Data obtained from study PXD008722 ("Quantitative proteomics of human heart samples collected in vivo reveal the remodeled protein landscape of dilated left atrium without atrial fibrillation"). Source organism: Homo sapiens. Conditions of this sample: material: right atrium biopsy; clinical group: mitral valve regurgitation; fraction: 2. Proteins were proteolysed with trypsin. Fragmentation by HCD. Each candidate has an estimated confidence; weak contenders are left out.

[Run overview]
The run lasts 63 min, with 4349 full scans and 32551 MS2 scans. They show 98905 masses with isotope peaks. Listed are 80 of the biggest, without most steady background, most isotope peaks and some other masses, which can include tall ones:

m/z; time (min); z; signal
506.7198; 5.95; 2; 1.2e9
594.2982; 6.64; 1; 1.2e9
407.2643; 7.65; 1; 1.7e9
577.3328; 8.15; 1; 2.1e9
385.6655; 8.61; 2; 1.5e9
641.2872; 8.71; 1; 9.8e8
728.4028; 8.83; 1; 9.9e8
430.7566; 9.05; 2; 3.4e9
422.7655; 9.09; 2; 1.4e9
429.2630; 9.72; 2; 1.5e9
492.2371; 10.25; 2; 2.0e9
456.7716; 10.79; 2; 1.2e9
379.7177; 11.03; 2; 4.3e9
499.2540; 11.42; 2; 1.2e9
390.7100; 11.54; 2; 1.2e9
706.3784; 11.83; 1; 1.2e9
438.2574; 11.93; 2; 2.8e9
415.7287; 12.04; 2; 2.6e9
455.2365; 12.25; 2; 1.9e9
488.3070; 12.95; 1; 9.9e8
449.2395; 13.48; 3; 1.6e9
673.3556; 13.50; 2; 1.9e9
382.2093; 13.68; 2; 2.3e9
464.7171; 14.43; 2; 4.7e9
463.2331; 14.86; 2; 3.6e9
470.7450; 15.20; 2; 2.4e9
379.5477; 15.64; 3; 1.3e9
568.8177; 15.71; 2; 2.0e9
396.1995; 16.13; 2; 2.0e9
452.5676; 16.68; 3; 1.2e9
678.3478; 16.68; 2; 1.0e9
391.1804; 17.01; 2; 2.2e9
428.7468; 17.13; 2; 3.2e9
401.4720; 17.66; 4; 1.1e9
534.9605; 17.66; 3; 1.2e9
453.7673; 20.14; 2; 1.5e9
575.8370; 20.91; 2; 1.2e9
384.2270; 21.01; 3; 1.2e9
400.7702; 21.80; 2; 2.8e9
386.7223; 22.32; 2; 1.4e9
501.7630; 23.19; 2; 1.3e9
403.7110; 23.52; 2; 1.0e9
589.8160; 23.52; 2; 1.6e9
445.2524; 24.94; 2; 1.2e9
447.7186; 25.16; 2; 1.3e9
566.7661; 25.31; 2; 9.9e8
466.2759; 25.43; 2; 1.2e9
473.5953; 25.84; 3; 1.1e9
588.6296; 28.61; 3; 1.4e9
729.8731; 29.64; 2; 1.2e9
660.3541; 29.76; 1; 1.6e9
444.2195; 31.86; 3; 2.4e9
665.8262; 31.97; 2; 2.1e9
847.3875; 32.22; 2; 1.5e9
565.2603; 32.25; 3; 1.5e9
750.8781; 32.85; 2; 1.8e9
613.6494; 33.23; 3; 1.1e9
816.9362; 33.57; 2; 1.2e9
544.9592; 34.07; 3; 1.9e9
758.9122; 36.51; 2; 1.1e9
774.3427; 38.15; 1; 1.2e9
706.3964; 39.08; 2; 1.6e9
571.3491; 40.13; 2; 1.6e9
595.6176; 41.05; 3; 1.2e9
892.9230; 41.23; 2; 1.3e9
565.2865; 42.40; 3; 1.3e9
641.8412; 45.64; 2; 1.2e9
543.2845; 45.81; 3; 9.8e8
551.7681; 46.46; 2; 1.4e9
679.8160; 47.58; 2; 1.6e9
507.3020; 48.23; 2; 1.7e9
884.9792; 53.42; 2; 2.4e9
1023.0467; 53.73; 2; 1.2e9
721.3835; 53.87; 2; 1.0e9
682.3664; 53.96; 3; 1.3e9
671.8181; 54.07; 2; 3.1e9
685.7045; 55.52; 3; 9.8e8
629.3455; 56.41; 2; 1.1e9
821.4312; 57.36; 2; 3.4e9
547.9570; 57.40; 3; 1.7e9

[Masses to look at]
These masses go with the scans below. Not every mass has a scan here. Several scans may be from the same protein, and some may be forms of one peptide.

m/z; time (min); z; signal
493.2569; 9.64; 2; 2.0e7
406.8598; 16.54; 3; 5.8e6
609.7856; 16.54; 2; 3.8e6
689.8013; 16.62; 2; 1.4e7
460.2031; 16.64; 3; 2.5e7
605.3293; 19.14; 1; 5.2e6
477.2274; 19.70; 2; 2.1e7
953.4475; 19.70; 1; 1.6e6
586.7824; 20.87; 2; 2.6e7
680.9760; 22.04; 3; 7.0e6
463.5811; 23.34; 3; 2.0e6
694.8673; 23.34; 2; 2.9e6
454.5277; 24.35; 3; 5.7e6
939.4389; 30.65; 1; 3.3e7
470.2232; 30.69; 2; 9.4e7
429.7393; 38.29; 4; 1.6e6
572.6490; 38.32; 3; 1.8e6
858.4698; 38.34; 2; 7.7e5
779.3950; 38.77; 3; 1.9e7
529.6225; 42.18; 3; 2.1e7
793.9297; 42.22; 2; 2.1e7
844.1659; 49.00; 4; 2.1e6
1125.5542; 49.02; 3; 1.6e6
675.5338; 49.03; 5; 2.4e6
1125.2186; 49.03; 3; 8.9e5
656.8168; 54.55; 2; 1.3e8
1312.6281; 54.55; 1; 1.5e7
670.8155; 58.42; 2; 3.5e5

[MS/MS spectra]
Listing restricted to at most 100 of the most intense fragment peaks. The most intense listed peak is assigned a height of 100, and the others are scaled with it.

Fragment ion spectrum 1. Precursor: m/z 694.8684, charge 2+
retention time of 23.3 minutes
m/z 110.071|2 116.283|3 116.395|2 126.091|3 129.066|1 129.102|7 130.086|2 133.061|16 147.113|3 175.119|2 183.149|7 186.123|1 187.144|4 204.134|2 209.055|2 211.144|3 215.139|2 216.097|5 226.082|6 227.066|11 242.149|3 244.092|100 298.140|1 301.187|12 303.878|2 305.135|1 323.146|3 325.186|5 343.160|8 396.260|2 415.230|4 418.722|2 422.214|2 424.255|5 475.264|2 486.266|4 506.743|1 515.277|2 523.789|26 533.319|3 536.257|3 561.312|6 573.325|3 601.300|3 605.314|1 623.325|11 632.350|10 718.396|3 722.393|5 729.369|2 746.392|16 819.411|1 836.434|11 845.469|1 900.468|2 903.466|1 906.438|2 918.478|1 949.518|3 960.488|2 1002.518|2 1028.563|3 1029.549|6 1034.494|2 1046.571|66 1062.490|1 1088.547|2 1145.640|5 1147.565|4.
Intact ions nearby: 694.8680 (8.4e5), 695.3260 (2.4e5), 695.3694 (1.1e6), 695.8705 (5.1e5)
Hits: {"N[Deamidated]QVPINVHANPGK": "65%", "NQ[Deamidated]VPINVHANPGK": "30%"}
The doubt is over which residue is modified.
Protein: Myomesin-1 (MYOM1, P52179)
Explained peaks, taking the likeliest candidate:
mz,ion
244.092,b2
1046.571,y10
523.789,y10^2
301.187,y3
836.434,y8
227.066,b2-NH3
623.325,y6
632.350,PINVHA internal
343.160,b3
183.149,PI-CO internal
129.102,y1-H2O
226.082,b2-H2O
1029.549,y10-NH3
561.312,PINVH internal
325.186,QVP internal
1145.640,y11
424.255,VPIN internal
722.393,y7
216.097,a2
486.266,y5
415.230,y4
147.113,y1
949.518,y9
573.325,y11^2
323.146,HAN internal
211.144,PI internal
204.134,y2
475.264,y9^2
418.722,y8^2
110.071,immonium H
422.214,NVHA internal
515.277,y10-NH3^2
1088.547,b10
130.086,y1-NH3
819.411,y8-NH3
186.123,y2-H2O
903.466,b8

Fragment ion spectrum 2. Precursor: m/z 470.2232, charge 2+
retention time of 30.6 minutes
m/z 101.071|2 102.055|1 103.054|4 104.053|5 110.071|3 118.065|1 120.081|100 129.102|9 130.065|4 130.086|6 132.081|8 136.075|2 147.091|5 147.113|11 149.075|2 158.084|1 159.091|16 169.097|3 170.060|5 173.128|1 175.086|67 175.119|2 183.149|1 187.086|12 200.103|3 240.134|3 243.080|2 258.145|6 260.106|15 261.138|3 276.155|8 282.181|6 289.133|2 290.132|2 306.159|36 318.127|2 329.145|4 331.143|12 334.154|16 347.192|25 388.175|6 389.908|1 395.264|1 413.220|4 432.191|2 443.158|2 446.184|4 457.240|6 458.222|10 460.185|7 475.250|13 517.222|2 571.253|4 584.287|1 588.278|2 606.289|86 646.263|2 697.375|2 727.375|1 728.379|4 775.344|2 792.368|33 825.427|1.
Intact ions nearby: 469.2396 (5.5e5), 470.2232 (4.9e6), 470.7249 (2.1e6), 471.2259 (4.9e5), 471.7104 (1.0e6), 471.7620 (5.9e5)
Hits: {"FWMQAEK": "99%"}
Protein: Myomesin-1 (MYOM1, P52179)
Explained peaks:
mz,ion
120.081,immonium F
606.289,y5
306.159,a2
792.368,y6
347.192,y3
159.091,immonium W
334.154,b2
260.106,MQ internal
475.250,y4
331.143,MQA internal
147.113,y1
458.222,y4-NH3
129.102,y1-H2O
276.155,y2
460.185,MQAE internal
258.145,y2-H2O
457.240,y4-H2O
388.175,y6-NH3^2
130.086,y1-NH3
104.053,immonium M
446.184,WMQ internal
329.145,QAE internal
200.103,QA internal
290.132,WM-CO internal
517.222,WMQA internal
318.127,WM internal
101.071,immonium Q
775.344,y6-NH3
588.278,y5-H2O
102.055,immonium E

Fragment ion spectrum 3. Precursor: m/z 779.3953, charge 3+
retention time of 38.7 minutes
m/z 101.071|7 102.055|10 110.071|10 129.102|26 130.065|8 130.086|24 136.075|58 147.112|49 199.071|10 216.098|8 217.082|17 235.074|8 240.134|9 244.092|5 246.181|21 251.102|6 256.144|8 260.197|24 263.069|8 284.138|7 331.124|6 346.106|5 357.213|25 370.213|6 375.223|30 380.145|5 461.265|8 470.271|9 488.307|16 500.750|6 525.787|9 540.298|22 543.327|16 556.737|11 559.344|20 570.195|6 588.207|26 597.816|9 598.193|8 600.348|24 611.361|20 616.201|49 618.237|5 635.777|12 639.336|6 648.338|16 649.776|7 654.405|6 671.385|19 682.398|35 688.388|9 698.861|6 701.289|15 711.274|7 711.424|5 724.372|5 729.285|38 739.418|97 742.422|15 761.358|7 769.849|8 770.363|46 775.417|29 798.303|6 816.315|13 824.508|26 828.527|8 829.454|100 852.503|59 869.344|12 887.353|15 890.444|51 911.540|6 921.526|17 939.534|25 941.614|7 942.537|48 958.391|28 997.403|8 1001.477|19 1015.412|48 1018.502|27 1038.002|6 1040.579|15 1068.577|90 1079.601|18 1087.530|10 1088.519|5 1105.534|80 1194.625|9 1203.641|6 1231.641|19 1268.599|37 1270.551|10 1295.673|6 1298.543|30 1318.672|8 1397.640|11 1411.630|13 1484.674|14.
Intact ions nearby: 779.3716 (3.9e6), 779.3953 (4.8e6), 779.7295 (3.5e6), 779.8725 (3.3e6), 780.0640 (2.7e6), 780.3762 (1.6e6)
Hits: {"VRAVNAAGLSEYSQDSEAIEVK": "99%"}
Protein: Myomesin-1 (MYOM1, P52179)
Explained peaks:
mz,ion
739.418,b8
1068.577,b11
1105.534,y10
852.503,b9
136.075,immonium Y
890.444,y8
147.112,y1
1268.599,y11
682.398,b7
375.223,y3
775.417,y7
1018.502,y9
129.102,y1-H2O
824.508,a9
357.213,y3-H2O
939.534,b10
130.086,y1-NH3
246.181,y2
559.344,y5
611.361,b6
1231.641,b12
1001.477,y9-NH3
217.082,SE internal
921.526,b10-H2O
488.307,y4
1040.579,a11
1484.674,y13
1397.640,y12
102.055,immonium E
199.071,SE-H2O internal
1087.530,y10-H2O
525.787,b11-H2O^2
470.271,b10^2
688.388,y6
216.098,SQ internal
1318.672,b13
461.265,b10-H2O^2
101.071,immonium Q
911.540,a10
1203.641,a12
654.405,a7
331.124,SQD internal
370.213,b8^2
500.750,y9-H2O^2
251.102,YS internal
244.092,QD internal
380.145,SEY internal
711.424,a8

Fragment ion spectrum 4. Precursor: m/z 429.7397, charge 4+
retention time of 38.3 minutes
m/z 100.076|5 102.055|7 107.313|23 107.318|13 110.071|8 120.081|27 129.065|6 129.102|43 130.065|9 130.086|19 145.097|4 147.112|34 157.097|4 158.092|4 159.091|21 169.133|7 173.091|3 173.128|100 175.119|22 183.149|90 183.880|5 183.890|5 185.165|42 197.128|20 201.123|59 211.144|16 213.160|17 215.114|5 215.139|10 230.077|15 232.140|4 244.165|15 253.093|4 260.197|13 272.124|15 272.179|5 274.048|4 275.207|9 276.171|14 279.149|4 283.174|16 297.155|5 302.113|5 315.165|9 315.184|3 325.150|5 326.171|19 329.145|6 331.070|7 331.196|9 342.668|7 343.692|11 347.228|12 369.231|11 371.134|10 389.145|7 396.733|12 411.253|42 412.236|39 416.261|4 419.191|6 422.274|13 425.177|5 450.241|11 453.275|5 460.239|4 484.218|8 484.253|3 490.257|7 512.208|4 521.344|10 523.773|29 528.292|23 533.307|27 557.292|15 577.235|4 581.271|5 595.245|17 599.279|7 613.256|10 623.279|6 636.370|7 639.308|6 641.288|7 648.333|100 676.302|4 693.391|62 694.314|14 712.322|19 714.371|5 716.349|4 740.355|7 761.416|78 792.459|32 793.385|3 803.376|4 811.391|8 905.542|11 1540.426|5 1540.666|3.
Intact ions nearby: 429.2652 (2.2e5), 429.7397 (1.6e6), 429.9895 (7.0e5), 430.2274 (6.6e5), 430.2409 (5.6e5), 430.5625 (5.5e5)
Hits: {"ATN[Deamidated]HSTVVLVGDVFKK": "95%"}
Protein: Myomesin-1 (MYOM1, P52179)
Explained peaks:
mz,ion
693.391,y6
129.102,y1-H2O
147.112,y1
792.459,y7
120.081,immonium F
712.322,b7
130.086,y1-NH3
595.245,b6-H2O
272.124,VGD internal
694.314,b7-H2O
422.274,y3
396.733,y7^2
905.542,y8
613.256,b6
521.344,y4
275.207,y2
110.071,immonium H
811.391,b8
636.370,y5
419.191,GDVF internal
425.177,b4
453.275,y8^2
145.097,a2
512.208,b5
173.091,b2
793.385,b8-H2O

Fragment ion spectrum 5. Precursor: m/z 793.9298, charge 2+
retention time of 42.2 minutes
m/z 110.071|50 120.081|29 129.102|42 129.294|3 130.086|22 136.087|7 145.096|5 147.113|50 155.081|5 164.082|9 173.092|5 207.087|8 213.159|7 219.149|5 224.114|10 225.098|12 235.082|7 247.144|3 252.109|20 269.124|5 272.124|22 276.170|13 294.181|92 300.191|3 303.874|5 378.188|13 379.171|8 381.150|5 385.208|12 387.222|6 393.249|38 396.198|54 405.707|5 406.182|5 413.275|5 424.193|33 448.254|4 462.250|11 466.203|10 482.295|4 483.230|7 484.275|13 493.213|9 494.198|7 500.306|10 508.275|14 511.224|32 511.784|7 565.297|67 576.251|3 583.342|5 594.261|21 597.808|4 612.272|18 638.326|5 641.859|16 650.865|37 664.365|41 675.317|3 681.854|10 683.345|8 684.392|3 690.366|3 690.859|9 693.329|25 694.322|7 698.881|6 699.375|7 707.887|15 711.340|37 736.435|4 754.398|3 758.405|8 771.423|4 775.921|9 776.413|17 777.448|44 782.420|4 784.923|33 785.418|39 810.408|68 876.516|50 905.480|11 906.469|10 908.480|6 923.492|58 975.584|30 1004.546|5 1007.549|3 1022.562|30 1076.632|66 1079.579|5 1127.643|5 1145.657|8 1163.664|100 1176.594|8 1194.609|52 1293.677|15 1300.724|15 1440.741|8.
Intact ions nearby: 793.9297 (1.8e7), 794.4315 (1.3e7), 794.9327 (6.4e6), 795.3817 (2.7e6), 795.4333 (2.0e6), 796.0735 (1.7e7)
Hits: {"ATNHSTVVLVGDVFK": "99%"}
Protein: Myomesin-1 (MYOM1, P52179)
Explained peaks:
mz,ion
1163.664,y11
294.181,y2
810.408,b8
565.297,y5
1076.632,y10
923.492,b9
396.198,a4
1194.609,b12
110.071,immonium H
147.113,y1
876.516,y8
777.448,y7
129.102,y1-H2O
664.365,y6
785.418,prec-NH3^2
393.249,y3
650.865,y12^2
711.340,b7
784.923,prec-H2O^2
424.193,b4
511.224,b5
975.584,y9
1022.562,b10
120.081,immonium F
693.329,b7-H2O
130.086,y1-NH3
272.124,VGD internal
594.261,b6-H2O
252.109,NH internal
612.272,b6
641.859,y12-H2O^2
707.887,y13^2
1293.677,b13
1300.724,y12
508.275,y4
276.170,y2-H2O
385.208,LVGD internal
225.098,HS internal
462.250,b9^2
905.480,b9-H2O
224.114,NH-CO internal
906.469,b9-NH3
493.213,b5-H2O
1176.594,b12-H2O
758.405,y14^2
1145.657,y11-H2O
207.087,HS-H2O internal
683.345,a7
1440.741,b14
213.159,VL internal
483.230,a5
494.198,b5-NH3
699.375,y13-NH3^2
511.784,b10^2
698.881,y13-H2O^2
387.222,STVV internal
413.275,TVVL internal
1079.579,b11
173.092,b2
269.124,b3-H2O
1004.546,b10-H2O
405.707,b8^2
145.096,a2
155.081,b2-H2O
219.149,VF-CO internal
406.182,b4-H2O
597.808,b12^2
247.144,VF internal
300.191,TVV internal

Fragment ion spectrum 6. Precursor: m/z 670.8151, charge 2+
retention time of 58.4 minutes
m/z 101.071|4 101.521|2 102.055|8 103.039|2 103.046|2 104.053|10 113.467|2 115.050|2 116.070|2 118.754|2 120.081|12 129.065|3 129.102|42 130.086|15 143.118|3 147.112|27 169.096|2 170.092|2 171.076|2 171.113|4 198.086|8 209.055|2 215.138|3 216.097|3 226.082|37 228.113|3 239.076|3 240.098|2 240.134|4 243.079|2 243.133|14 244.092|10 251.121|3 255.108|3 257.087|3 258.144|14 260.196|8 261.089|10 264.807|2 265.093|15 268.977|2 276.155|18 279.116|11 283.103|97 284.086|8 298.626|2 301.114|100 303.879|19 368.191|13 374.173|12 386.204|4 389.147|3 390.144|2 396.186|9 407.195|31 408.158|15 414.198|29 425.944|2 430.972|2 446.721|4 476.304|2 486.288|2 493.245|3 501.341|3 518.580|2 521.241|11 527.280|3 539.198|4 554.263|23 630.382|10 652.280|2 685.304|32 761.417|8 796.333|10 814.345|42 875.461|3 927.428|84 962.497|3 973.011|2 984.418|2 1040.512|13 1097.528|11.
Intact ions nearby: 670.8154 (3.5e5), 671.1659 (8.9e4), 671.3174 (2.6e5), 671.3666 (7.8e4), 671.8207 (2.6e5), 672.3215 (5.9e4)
Hits: {"[Formyl]-NTGIIEMFMEK": "80%", "NT[Formyl]GIIEMFMEK": "5%"}
The doubt is over which residue is modified.
Protein: Myomesin-1 (MYOM1, P52179)
Explained peaks, taking the likeliest candidate:
mz,ion
301.114,b3
283.103,b3-H2O
927.428,y7
814.345,y6
129.102,y1-H2O
226.082,b2-H2O
685.304,y5
407.195,y3
414.198,b4
147.112,y1
554.263,y4
276.155,y2
130.086,y1-NH3
408.158,EMF internal
243.133,IE internal
258.144,y2-H2O
1040.512,y8
120.081,immonium F
374.173,IEM internal
1097.528,y9
521.241,IEMF internal
279.116,MF internal
244.092,b2
261.089,EM internal
104.053,immonium M
796.333,y6-H2O
396.186,b4-H2O
284.086,b3-NH3
102.055,immonium E
386.204,a4
539.198,EMFM internal
171.113,GI internal
143.118,GI-CO internal
215.138,IE-CO internal
527.280,b5
251.121,MF-CO internal
216.097,a2
115.050,a1
390.144,EMF-H2O internal
243.079,EM-H2O internal

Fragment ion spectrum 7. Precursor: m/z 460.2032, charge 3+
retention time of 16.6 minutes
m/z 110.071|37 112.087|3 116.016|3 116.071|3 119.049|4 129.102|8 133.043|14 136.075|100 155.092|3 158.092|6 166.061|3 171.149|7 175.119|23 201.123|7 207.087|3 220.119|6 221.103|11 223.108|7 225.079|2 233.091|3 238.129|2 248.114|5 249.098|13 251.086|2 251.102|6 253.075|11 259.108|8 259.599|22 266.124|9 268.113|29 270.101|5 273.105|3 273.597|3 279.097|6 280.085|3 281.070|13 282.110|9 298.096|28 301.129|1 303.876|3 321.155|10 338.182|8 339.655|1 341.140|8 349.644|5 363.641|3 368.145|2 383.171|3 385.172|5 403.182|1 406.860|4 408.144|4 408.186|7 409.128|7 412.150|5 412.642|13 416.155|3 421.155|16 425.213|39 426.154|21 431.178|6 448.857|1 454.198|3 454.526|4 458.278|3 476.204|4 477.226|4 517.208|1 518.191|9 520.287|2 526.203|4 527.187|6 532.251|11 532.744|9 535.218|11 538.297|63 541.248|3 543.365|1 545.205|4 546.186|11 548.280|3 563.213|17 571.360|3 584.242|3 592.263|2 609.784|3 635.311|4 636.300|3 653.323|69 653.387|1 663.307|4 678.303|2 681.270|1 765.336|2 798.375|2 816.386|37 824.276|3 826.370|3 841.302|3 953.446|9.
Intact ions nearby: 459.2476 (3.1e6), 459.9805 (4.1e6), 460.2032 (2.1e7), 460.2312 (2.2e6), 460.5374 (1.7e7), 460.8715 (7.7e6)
Hits: {"C[Carbamidomethyl]HQHYDLSYR": "99%"}
Protein: Myomesin-1 (MYOM1, P52179)
Explained peaks:
mz,ion
136.075,immonium Y
653.323,y5
538.297,y4
425.213,y3
816.386,y6
110.071,immonium H
298.096,b2
175.119,y1
426.154,b3
563.213,b4
421.155,b6^2
133.043,a1
412.642,b6-NH3^2
535.218,a4
546.186,b4-NH3
532.251,y8-H2O^2
321.155,y2-NH3
532.744,y8-NH3^2
282.110,b4^2
266.124,HQ internal
953.446,y7
338.182,y2
409.128,b3-NH3
408.186,y3-NH3
223.108,SY-CO internal
201.123,LS internal
158.092,y1-NH3
251.102,SY internal
279.097,YD internal
412.150,b6-H2O^2
270.101,a2
408.144,b3-H2O
406.860,y9^3
454.526,prec-NH3^3
635.311,y5-H2O
545.205,b4-H2O
477.226,y7^2
841.302,b6
416.155,HYD internal
363.641,b5^2
273.105,b4-H2O^2
609.784,y9^2
273.597,b4-NH3^2
280.085,b2-H2O
636.300,y5-NH3
233.091,SY-H2O internal
454.198,prec-H2O^3
112.087,immonium R-NH3
824.276,b6-NH3
798.375,y6-H2O
520.287,y4-H2O
238.129,HQ-CO internal
403.182,HQH internal
301.129,HY internal

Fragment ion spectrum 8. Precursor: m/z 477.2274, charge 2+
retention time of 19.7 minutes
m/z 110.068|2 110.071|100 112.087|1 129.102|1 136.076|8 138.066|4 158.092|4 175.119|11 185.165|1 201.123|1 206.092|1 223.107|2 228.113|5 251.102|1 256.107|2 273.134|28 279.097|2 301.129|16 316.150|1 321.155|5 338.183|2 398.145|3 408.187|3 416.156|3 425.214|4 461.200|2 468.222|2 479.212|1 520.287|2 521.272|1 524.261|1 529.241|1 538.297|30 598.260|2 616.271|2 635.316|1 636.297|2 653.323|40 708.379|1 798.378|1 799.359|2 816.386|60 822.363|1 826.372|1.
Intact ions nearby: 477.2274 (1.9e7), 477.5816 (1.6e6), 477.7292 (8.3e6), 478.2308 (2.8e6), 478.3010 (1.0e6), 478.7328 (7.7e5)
Against scan 7, this peptide measures about 425.15 Da lighter. Recurring here: that scan's y1, y2, y3, y4, y5 and y6. Moved by the same mass: that scan's b6 to 416.156 (b3 here).
Hits: {"HYDLSYR": "99%"}
Protein: Myomesin-1 (MYOM1, P52179)
Explained peaks:
mz,ion
110.071,immonium H
816.386,y6
653.323,y5
538.297,y4
273.134,a2
301.129,b2
175.119,y1
136.076,immonium Y
321.155,y2-NH3
425.214,y3
158.092,y1-NH3
408.187,y3-NH3
398.145,b3-H2O
416.156,b3
636.297,y5-NH3
338.183,y2
616.271,b5
799.359,y6-NH3
223.107,SY-CO internal
598.260,b5-H2O
279.097,YD internal
468.222,prec-H2O^2
520.287,y4-H2O
251.102,SY internal
112.087,immonium R-NH3
521.272,y4-NH3
798.378,y6-H2O
529.241,b4
635.316,y5-H2O
316.150,DLS internal
479.212,YDLS internal
201.123,LS internal

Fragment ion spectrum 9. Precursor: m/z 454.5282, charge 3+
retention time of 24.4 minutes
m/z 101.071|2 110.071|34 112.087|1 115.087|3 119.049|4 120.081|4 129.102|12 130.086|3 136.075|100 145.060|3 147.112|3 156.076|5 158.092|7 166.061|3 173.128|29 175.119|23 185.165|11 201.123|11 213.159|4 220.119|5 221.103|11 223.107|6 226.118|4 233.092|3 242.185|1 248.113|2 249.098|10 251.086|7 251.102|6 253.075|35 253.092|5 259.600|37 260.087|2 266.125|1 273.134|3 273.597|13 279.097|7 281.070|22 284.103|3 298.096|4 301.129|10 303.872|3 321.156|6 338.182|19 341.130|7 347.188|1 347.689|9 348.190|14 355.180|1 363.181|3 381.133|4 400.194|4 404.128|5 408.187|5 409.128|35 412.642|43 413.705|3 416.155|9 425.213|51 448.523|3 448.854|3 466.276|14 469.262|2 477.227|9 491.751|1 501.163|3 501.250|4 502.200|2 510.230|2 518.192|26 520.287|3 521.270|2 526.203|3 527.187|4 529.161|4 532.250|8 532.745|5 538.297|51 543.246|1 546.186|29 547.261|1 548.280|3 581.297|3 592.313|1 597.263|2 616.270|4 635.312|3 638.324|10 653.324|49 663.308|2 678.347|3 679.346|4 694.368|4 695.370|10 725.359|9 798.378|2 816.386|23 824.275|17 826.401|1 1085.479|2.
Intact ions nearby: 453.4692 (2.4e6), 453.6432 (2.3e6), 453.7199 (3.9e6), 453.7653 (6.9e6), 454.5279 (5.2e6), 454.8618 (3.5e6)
Relative to scan 7, this peptide measures about 17.02 Da lighter. Shared peaks include that scan's y1, y2, y3, y4, y5, y6 and y7^2. Moved by the same mass, divided by the ion's charge: that scan's b2 to 281.070, b3 to 409.128, b4 to 546.186, b4^2 to 273.597, b6 to 824.275.
Hits: {"C[Pyro-carbamidomethyl]HQHYDLSYR": "75%"}
Protein: Myomesin-1 (MYOM1, P52179), if the peptide is right
Explained peaks:
mz,ion
136.075,immonium Y
538.297,y4
425.213,y3
653.324,y5
412.642,b6^2
253.075,a2
409.128,b3
110.071,immonium H
173.128,LS-CO internal
546.186,b4
518.192,a4
816.386,y6
175.119,y1
281.070,b2
338.182,y2
824.275,b6
273.597,b4^2
201.123,LS internal
301.129,HY internal
416.155,HYD internal
477.227,y7^2
532.250,y8-H2O^2
158.092,y1-NH3
279.097,YD internal
223.107,SY-CO internal
251.102,SY internal
321.156,y2-NH3
532.745,y8-NH3^2
408.187,y3-NH3
404.128,b6-NH3^2
529.161,b4-NH3
381.133,a3
273.134,HY-CO internal
635.312,y5-H2O
448.854,prec-NH3^3
448.523,prec-H2O^3
520.287,y4-H2O
233.092,SY-H2O internal
101.071,immonium Q
521.270,y4-NH3
798.378,y6-H2O
112.087,immonium R-NH3
266.125,HQ internal

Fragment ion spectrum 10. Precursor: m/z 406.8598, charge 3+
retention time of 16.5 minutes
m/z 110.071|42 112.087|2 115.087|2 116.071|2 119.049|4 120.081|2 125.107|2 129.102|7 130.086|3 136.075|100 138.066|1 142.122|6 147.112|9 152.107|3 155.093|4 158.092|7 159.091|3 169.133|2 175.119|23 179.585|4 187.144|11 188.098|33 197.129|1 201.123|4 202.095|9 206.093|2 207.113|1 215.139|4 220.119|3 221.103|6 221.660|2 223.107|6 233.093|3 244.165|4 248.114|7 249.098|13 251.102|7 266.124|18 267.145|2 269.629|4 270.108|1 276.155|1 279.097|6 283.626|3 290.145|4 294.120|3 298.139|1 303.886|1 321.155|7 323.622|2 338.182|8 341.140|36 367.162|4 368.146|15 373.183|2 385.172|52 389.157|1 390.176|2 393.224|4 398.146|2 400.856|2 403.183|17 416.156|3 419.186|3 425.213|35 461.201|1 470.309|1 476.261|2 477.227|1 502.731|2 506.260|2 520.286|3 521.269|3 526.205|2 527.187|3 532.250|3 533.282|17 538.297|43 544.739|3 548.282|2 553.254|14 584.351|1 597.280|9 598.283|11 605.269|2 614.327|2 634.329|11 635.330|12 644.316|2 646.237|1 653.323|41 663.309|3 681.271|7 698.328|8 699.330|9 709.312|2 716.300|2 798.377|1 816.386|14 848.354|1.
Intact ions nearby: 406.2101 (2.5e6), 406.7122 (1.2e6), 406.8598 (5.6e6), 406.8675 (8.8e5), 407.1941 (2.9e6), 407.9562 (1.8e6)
Relative to scan 7, this peptide measures about 160.03 Da lighter. The peaks in common include scan 7's y1, y2, y3, y4, y5, y6 and y7^2. Moved by the same mass, divided by the ion's charge: scan 7's b3 to 266.124 (b2 here), b4 to 403.183 (b3 here), b4^2 to 202.095 (b3^2 here), b5^2 to 283.626 (b4^2 here), b6 to 681.271 (b5 here).
Hits: {"HQHYDLSYR": "99%"}
Protein: Myomesin-1 (MYOM1, P52179)
Explained peaks:
mz,ion
136.075,immonium Y
385.172,b3-H2O
538.297,y4
110.071,immonium H
653.323,y5
341.140,b5^2
425.213,y3
175.119,y1
266.124,b2
403.183,b3
816.386,y6
249.098,b2-NH3
202.095,b3^2
338.182,y2
321.155,y2-NH3
681.271,b5
158.092,y1-NH3
251.102,SY internal
248.114,b2-H2O
223.107,SY-CO internal
279.097,YD internal
201.123,LS internal
532.250,y8-H2O^2
283.626,b4^2
520.286,y4-H2O
521.269,y4-NH3
416.156,HYD internal
233.093,SY-H2O internal
112.087,immonium R-NH3
400.856,prec-H2O^3
477.227,y7^2
798.377,y6-H2O

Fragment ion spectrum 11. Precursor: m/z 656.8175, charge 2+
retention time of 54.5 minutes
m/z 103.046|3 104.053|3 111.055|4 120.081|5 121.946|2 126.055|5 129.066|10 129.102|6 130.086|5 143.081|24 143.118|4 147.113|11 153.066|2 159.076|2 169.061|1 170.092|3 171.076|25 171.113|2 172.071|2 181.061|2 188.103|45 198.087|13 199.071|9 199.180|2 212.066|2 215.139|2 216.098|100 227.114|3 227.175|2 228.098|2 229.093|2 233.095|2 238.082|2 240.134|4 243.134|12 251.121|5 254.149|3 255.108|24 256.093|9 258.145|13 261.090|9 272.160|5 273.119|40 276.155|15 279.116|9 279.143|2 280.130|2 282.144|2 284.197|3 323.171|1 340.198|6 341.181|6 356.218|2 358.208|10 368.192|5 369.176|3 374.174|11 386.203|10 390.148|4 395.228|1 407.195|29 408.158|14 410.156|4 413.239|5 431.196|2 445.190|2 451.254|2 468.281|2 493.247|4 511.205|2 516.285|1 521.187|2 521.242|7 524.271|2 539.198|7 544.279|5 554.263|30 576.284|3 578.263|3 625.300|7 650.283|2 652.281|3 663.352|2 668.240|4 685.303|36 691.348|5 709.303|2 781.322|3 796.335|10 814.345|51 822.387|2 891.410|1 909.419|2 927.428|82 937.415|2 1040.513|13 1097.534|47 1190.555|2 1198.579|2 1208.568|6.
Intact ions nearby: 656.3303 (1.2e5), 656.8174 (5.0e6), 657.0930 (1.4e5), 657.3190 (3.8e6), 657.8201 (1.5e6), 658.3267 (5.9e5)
Hits: {"NTGIIEMFMEK": "99%"}
Protein: Myomesin-1 (MYOM1, P52179)
Explained peaks:
mz,ion
216.098,b2
927.428,y7
814.345,y6
1097.534,y9
188.103,a2
273.119,b3
685.303,y5
554.263,y4
407.195,y3
255.108,b3-H2O
276.155,y2
408.158,EMF internal
1040.513,y8
198.087,b2-H2O
258.145,y2-H2O
243.134,IE internal
147.113,y1
374.174,IEM internal
386.203,b4
358.208,a4
796.335,y6-H2O
199.071,b2-NH3
256.093,b3-NH3
261.090,EM internal
279.116,MF internal
521.242,IEMF internal
539.198,EMFM internal
129.102,y1-H2O
413.239,GIIE internal
251.121,MF-CO internal
120.081,immonium F
272.160,TGI internal
130.086,y1-NH3
368.192,b4-H2O
143.118,GI-CO internal
390.148,EMF-H2O internal
410.156,MFM internal
369.176,b4-NH3
104.053,immonium M
284.197,GII internal
254.149,TGI-H2O internal
199.180,II-CO internal
215.139,IE-CO internal
159.076,TG internal
356.218,IIE internal
171.113,GI internal
233.095,EM-CO internal
1198.579,y10
227.175,II internal
909.419,y7-H2O

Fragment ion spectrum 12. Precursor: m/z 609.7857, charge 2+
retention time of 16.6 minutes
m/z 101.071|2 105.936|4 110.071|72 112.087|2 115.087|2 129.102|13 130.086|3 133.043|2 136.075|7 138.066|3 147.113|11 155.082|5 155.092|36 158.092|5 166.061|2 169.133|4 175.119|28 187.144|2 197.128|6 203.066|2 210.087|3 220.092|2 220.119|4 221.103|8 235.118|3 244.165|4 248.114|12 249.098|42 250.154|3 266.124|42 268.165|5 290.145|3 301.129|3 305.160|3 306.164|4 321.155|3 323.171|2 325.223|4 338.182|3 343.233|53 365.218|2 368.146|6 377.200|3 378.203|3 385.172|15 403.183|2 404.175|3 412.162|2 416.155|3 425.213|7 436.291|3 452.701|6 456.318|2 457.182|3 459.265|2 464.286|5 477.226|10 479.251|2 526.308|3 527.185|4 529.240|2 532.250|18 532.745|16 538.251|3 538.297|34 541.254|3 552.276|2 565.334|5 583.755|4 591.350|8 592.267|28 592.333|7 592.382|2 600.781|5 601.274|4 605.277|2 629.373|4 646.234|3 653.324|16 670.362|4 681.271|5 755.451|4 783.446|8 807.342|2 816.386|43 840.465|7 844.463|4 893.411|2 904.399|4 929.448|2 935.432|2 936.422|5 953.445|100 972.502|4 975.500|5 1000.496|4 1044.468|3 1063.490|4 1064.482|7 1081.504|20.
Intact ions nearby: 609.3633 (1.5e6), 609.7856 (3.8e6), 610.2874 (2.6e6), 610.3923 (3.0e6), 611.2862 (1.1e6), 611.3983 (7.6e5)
The same neutral mass as scan 10, at another charge and at about the same time. Recurring here: that scan's b5, y1, y2, y3, y4, y5, y6 and y7^2.
Hits: {"HQHYDLSYR": "99%"}
Protein: Myomesin-1 (MYOM1, P52179)
Explained peaks:
mz,ion
953.445,y7
110.071,immonium H
816.386,y6
249.098,b2-NH3
266.124,b2
538.297,y4
175.119,y1
1081.504,y8
532.250,y8-H2O^2
653.324,y5
532.745,y8-NH3^2
385.172,b3-H2O
248.114,b2-H2O
477.226,y7^2
1064.482,y8-NH3
136.075,immonium Y
425.213,y3
600.781,prec-H2O^2
936.422,y7-NH3
681.271,b5
158.092,y1-NH3
1063.490,y8-H2O
601.274,prec-NH3^2
321.155,y2-NH3
301.129,HY internal
416.155,HYD internal
541.254,y8^2
338.182,y2
101.071,immonium Q
403.183,b3
112.087,immonium R-NH3
529.240,HYDL internal
935.432,y7-H2O

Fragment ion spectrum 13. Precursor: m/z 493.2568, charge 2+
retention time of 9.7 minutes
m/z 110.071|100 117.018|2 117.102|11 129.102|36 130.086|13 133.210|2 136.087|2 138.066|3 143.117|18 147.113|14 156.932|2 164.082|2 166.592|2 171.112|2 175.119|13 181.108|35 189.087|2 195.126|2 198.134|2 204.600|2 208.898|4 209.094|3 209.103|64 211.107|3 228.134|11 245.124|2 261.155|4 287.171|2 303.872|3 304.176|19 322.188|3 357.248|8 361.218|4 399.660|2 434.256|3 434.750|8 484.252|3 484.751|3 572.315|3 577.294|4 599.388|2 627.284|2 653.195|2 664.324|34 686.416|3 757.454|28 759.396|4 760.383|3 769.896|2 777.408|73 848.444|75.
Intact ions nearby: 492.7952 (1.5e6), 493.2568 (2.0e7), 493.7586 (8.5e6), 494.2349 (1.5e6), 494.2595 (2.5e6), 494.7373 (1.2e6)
Hits: {"HALSSEVSR": "99%"}
Protein: Myomesin-1 (MYOM1, P52179)
Explained peaks:
mz,ion
110.071,immonium H
848.444,y8
777.408,y7
209.103,b2
181.108,a2
664.324,y6
304.176,b3-H2O
175.119,y1
361.218,y3
577.294,y5
759.396,y7-H2O
484.751,prec-H2O^2 13C
484.252,prec-H2O^2
322.188,b3
760.383,y7-NH3
245.124,y2-NH3

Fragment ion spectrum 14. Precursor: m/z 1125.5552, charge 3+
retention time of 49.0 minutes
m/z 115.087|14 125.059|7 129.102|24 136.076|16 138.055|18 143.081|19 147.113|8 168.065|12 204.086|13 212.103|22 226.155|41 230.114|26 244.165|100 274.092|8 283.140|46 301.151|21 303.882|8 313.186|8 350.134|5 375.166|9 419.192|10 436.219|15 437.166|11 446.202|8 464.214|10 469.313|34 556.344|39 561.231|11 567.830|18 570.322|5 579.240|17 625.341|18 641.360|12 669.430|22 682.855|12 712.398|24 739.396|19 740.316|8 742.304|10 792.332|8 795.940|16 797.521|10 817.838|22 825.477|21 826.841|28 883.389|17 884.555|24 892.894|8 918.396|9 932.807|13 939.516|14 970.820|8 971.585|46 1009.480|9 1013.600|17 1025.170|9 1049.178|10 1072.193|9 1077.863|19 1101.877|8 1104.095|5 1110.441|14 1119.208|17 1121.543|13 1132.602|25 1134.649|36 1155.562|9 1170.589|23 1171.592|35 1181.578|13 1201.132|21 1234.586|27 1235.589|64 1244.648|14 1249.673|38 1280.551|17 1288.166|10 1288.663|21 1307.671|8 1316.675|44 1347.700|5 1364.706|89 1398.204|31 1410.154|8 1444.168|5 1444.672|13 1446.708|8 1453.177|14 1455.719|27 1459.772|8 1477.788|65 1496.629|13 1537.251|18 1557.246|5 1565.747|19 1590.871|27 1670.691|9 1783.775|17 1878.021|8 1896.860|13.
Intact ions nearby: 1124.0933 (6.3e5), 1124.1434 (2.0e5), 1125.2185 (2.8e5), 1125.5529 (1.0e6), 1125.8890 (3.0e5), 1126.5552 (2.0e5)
Hits: {"AASAYDYGSSHGLTDSSLLLDDYSSKLSPKPK via the M+1 peak": "99%"}
Protein: Myomesin-1 (MYOM1, P52179)
Explained peaks:
mz,ion
244.165,y2
1364.706,y12
1477.788,y13
283.140,b4-H2O
971.585,y9
1316.675,y25^2
226.155,y2-H2O
556.344,y5
1249.673,y11
1134.649,y10
469.313,y4
1398.204,y26^2
826.841,b17-H2O^2
1590.871,y14
1455.719,y27^2
230.114,b3
1132.602,y21^2
884.555,y8
129.102,y1-H2O
212.103,b3-H2O
669.430,y6
1201.132,y22^2
301.151,b4
1288.663,y24^2 13C
739.396,y13^2
1077.863,y30^3
143.081,b2
1565.747,b30^2
1537.251,y28^2
625.341,y11^2
567.830,y10^2
883.389,b18-H2O^2
1783.775,b18
1280.551,b13
579.240,b6
1119.208,prec-H2O^3
136.076,immonium Y
795.940,y14^2
436.219,a5
939.516,y17^2
115.087,a2
1244.648,y23^2
1110.441,b11
1453.177,b28^2
1444.672,b28-H2O^2 13C
1496.629,b15
1896.860,b19
682.855,y12^2
561.231,b6-H2O
437.166,SAYD internal
1288.166,y24^2
742.304,b7
797.521,y7
464.214,b5
1670.691,b17
1307.671,y25-H2O^2
446.202,b5-H2O
147.113,y1
1878.021,y17
1459.772,y13-H2O
1446.708,y27-H2O^2
792.332,b16^2
313.186,SPK internal
350.134,AYD internal
1104.095,y20^2
1444.168,b28-H2O^2

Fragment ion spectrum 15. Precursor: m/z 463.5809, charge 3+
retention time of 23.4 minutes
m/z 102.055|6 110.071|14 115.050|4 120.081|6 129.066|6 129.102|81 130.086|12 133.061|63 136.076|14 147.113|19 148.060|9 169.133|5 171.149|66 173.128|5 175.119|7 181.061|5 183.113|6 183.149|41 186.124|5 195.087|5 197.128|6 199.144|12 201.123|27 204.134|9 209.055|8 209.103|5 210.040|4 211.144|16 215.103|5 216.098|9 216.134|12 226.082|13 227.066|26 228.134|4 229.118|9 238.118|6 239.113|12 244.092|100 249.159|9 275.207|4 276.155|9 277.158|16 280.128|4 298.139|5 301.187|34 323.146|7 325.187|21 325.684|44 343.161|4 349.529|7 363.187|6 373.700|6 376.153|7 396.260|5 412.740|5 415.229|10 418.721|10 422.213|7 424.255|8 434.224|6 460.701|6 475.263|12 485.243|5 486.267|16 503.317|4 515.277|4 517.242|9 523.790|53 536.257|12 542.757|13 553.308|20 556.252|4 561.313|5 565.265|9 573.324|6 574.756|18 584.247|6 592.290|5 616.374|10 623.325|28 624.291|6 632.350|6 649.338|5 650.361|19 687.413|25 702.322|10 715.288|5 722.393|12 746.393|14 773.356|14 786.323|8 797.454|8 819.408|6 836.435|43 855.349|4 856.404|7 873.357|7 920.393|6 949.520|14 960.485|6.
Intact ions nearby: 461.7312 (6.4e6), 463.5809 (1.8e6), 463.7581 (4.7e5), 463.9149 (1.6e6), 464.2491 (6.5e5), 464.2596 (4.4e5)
Hits: {"N[Deamidated]QVPINVHANPGK": "70%", "NQ[Deamidated]VPINVHANPGK": "30%"}
The doubt is over which residue is modified.
Protein: Myomesin-1 (MYOM1, P52179)
Explained peaks, taking the likeliest candidate:
mz,ion
244.092,b2
129.102,y1-H2O
523.790,y10^2
836.435,y8
301.187,y3
623.325,y6
227.066,b2-NH3
325.187,QVP internal
147.113,y1
486.267,y5
110.071,immonium H
949.520,y9
226.082,b2-H2O
722.393,y7
475.263,y9^2
130.086,y1-NH3
415.229,y4
418.721,y8^2
204.134,y2
216.098,a2
424.255,VPIN internal
349.529,y10^3
422.213,NVHA internal
323.146,HAN internal
573.324,y11^2
632.350,PINVHA internal
819.408,y8-NH3
186.124,y2-H2O
561.313,PINVH internal
515.277,y10-NH3^2
343.161,b3

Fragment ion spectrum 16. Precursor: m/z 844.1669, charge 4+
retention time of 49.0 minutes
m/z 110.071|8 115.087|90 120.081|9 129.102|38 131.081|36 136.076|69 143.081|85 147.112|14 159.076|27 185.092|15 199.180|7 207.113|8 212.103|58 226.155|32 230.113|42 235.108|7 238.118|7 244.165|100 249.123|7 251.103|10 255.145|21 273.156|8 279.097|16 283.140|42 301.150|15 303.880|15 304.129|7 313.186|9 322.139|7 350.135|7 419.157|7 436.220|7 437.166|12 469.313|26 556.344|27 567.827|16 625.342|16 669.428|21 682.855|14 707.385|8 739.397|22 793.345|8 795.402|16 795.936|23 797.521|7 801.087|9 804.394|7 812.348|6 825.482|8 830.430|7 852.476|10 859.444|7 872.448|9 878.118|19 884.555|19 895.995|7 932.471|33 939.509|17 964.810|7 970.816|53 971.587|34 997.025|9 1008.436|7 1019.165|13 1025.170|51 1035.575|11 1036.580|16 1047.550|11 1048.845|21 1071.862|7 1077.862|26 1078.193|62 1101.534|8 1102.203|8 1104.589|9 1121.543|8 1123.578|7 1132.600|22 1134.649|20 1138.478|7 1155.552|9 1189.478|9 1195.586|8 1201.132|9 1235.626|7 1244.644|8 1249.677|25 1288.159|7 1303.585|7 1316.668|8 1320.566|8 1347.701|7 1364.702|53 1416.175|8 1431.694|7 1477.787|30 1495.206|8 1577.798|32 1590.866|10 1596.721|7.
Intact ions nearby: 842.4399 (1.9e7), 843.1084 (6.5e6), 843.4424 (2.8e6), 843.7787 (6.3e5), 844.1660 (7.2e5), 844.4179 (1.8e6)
Hits: {"AASAYDYGSSHGLTDSSLLLDDYSSKLSPKPK": "99%"}
Protein: Myomesin-1 (MYOM1, P52179)
Explained peaks:
mz,ion
244.165,y2
115.087,a2
143.081,b2
136.076,immonium Y
1078.193,y30^3 13C
212.103,b3-H2O
970.816,y27^3
1364.702,y12
1025.170,y28^3
230.113,b3
283.140,b4-H2O
129.102,y1-H2O
131.081,AS-CO internal
971.587,y9
932.471,y26^3
226.155,y2-H2O
1477.787,y13
556.344,y5
159.076,AS internal
469.313,y4
1077.862,y30^3
1249.677,y11
795.936,y14^2
1132.600,y21^2
739.397,y13^2
1048.845,y29^3
669.428,y6
1134.649,y10
884.555,y8
878.118,y25^3
939.509,y17^2
625.342,y11^2
567.827,y10^2
279.097,YD internal
185.092,SP internal
301.150,b4
147.112,y1
682.855,y12^2
437.166,SAYD internal
1047.550,y19^2
852.476,y15^2
251.103,YS internal
1590.866,y14
313.186,SPK internal
801.087,y22^3
997.025,y18^2
1201.132,y22^2
207.113,AY-CO internal
1316.668,y25^2
273.156,a4
1101.534,y31^3
110.071,immonium H
1244.644,y23^2
895.995,y16^2
797.521,y7
304.129,SAY-H2O internal
1288.159,y24^2
322.139,SAY internal
235.108,AY internal
350.135,AYD internal

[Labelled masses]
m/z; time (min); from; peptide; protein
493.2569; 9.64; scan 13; HALSSEVSR; MYOM1
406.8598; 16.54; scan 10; HQHYDLSYR; MYOM1
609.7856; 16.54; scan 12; HQHYDLSYR; MYOM1
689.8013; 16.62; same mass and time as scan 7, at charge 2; C[Carbamidomethyl]HQHYDLSYR; MYOM1
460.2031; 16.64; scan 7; C[Carbamidomethyl]HQHYDLSYR; MYOM1
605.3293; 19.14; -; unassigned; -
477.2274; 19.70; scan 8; HYDLSYR; MYOM1
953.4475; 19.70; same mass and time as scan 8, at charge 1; HYDLSYR; MYOM1
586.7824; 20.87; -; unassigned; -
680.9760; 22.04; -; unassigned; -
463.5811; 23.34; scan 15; N[Deamidated]QVPINVHANPGK (site uncertain); MYOM1
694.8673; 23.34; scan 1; N[Deamidated]QVPINVHANPGK (site uncertain); MYOM1
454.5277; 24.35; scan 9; C[Pyro-carbamidomethyl]HQHYDLSYR (uncertain); MYOM1, if the peptide is right
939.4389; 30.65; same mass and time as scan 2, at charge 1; FWMQAEK; MYOM1
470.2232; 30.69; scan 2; FWMQAEK; MYOM1
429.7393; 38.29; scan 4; ATN[Deamidated]HSTVVLVGDVFKK; MYOM1
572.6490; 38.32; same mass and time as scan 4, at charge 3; ATN[Deamidated]HSTVVLVGDVFKK; MYOM1
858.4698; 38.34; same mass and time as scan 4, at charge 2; ATN[Deamidated]HSTVVLVGDVFKK; MYOM1
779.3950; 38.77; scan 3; VRAVNAAGLSEYSQDSEAIEVK; MYOM1
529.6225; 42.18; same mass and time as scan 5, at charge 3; ATNHSTVVLVGDVFK; MYOM1
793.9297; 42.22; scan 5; ATNHSTVVLVGDVFK; MYOM1
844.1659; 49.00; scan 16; AASAYDYGSSHGLTDSSLLLDDYSSKLSPKPK; MYOM1
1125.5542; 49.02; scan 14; AASAYDYGSSHGLTDSSLLLDDYSSKLSPKPK via the M+1 peak; MYOM1
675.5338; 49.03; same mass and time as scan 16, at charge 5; AASAYDYGSSHGLTDSSLLLDDYSSKLSPKPK; MYOM1
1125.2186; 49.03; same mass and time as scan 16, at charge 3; AASAYDYGSSHGLTDSSLLLDDYSSKLSPKPK; MYOM1
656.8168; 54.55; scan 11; NTGIIEMFMEK; MYOM1
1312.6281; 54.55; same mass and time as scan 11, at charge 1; NTGIIEMFMEK; MYOM1
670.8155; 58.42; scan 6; [Formyl]-NTGIIEMFMEK (site uncertain); MYOM1

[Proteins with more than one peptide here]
- Scans 1, 2, 3, 4, 5, 6, 7, 8, 10, 11, 12, 13, 14, 15 and 16: 11 peptides of Myomesin-1 (MYOM1, P52179). These scans cover residues 9-18, 76-84, 86-117, 313-325, 811-832, 1262-1268, 1297-1307 and 1325-1340 of its 1685 residues. Scan 9 may belong here too.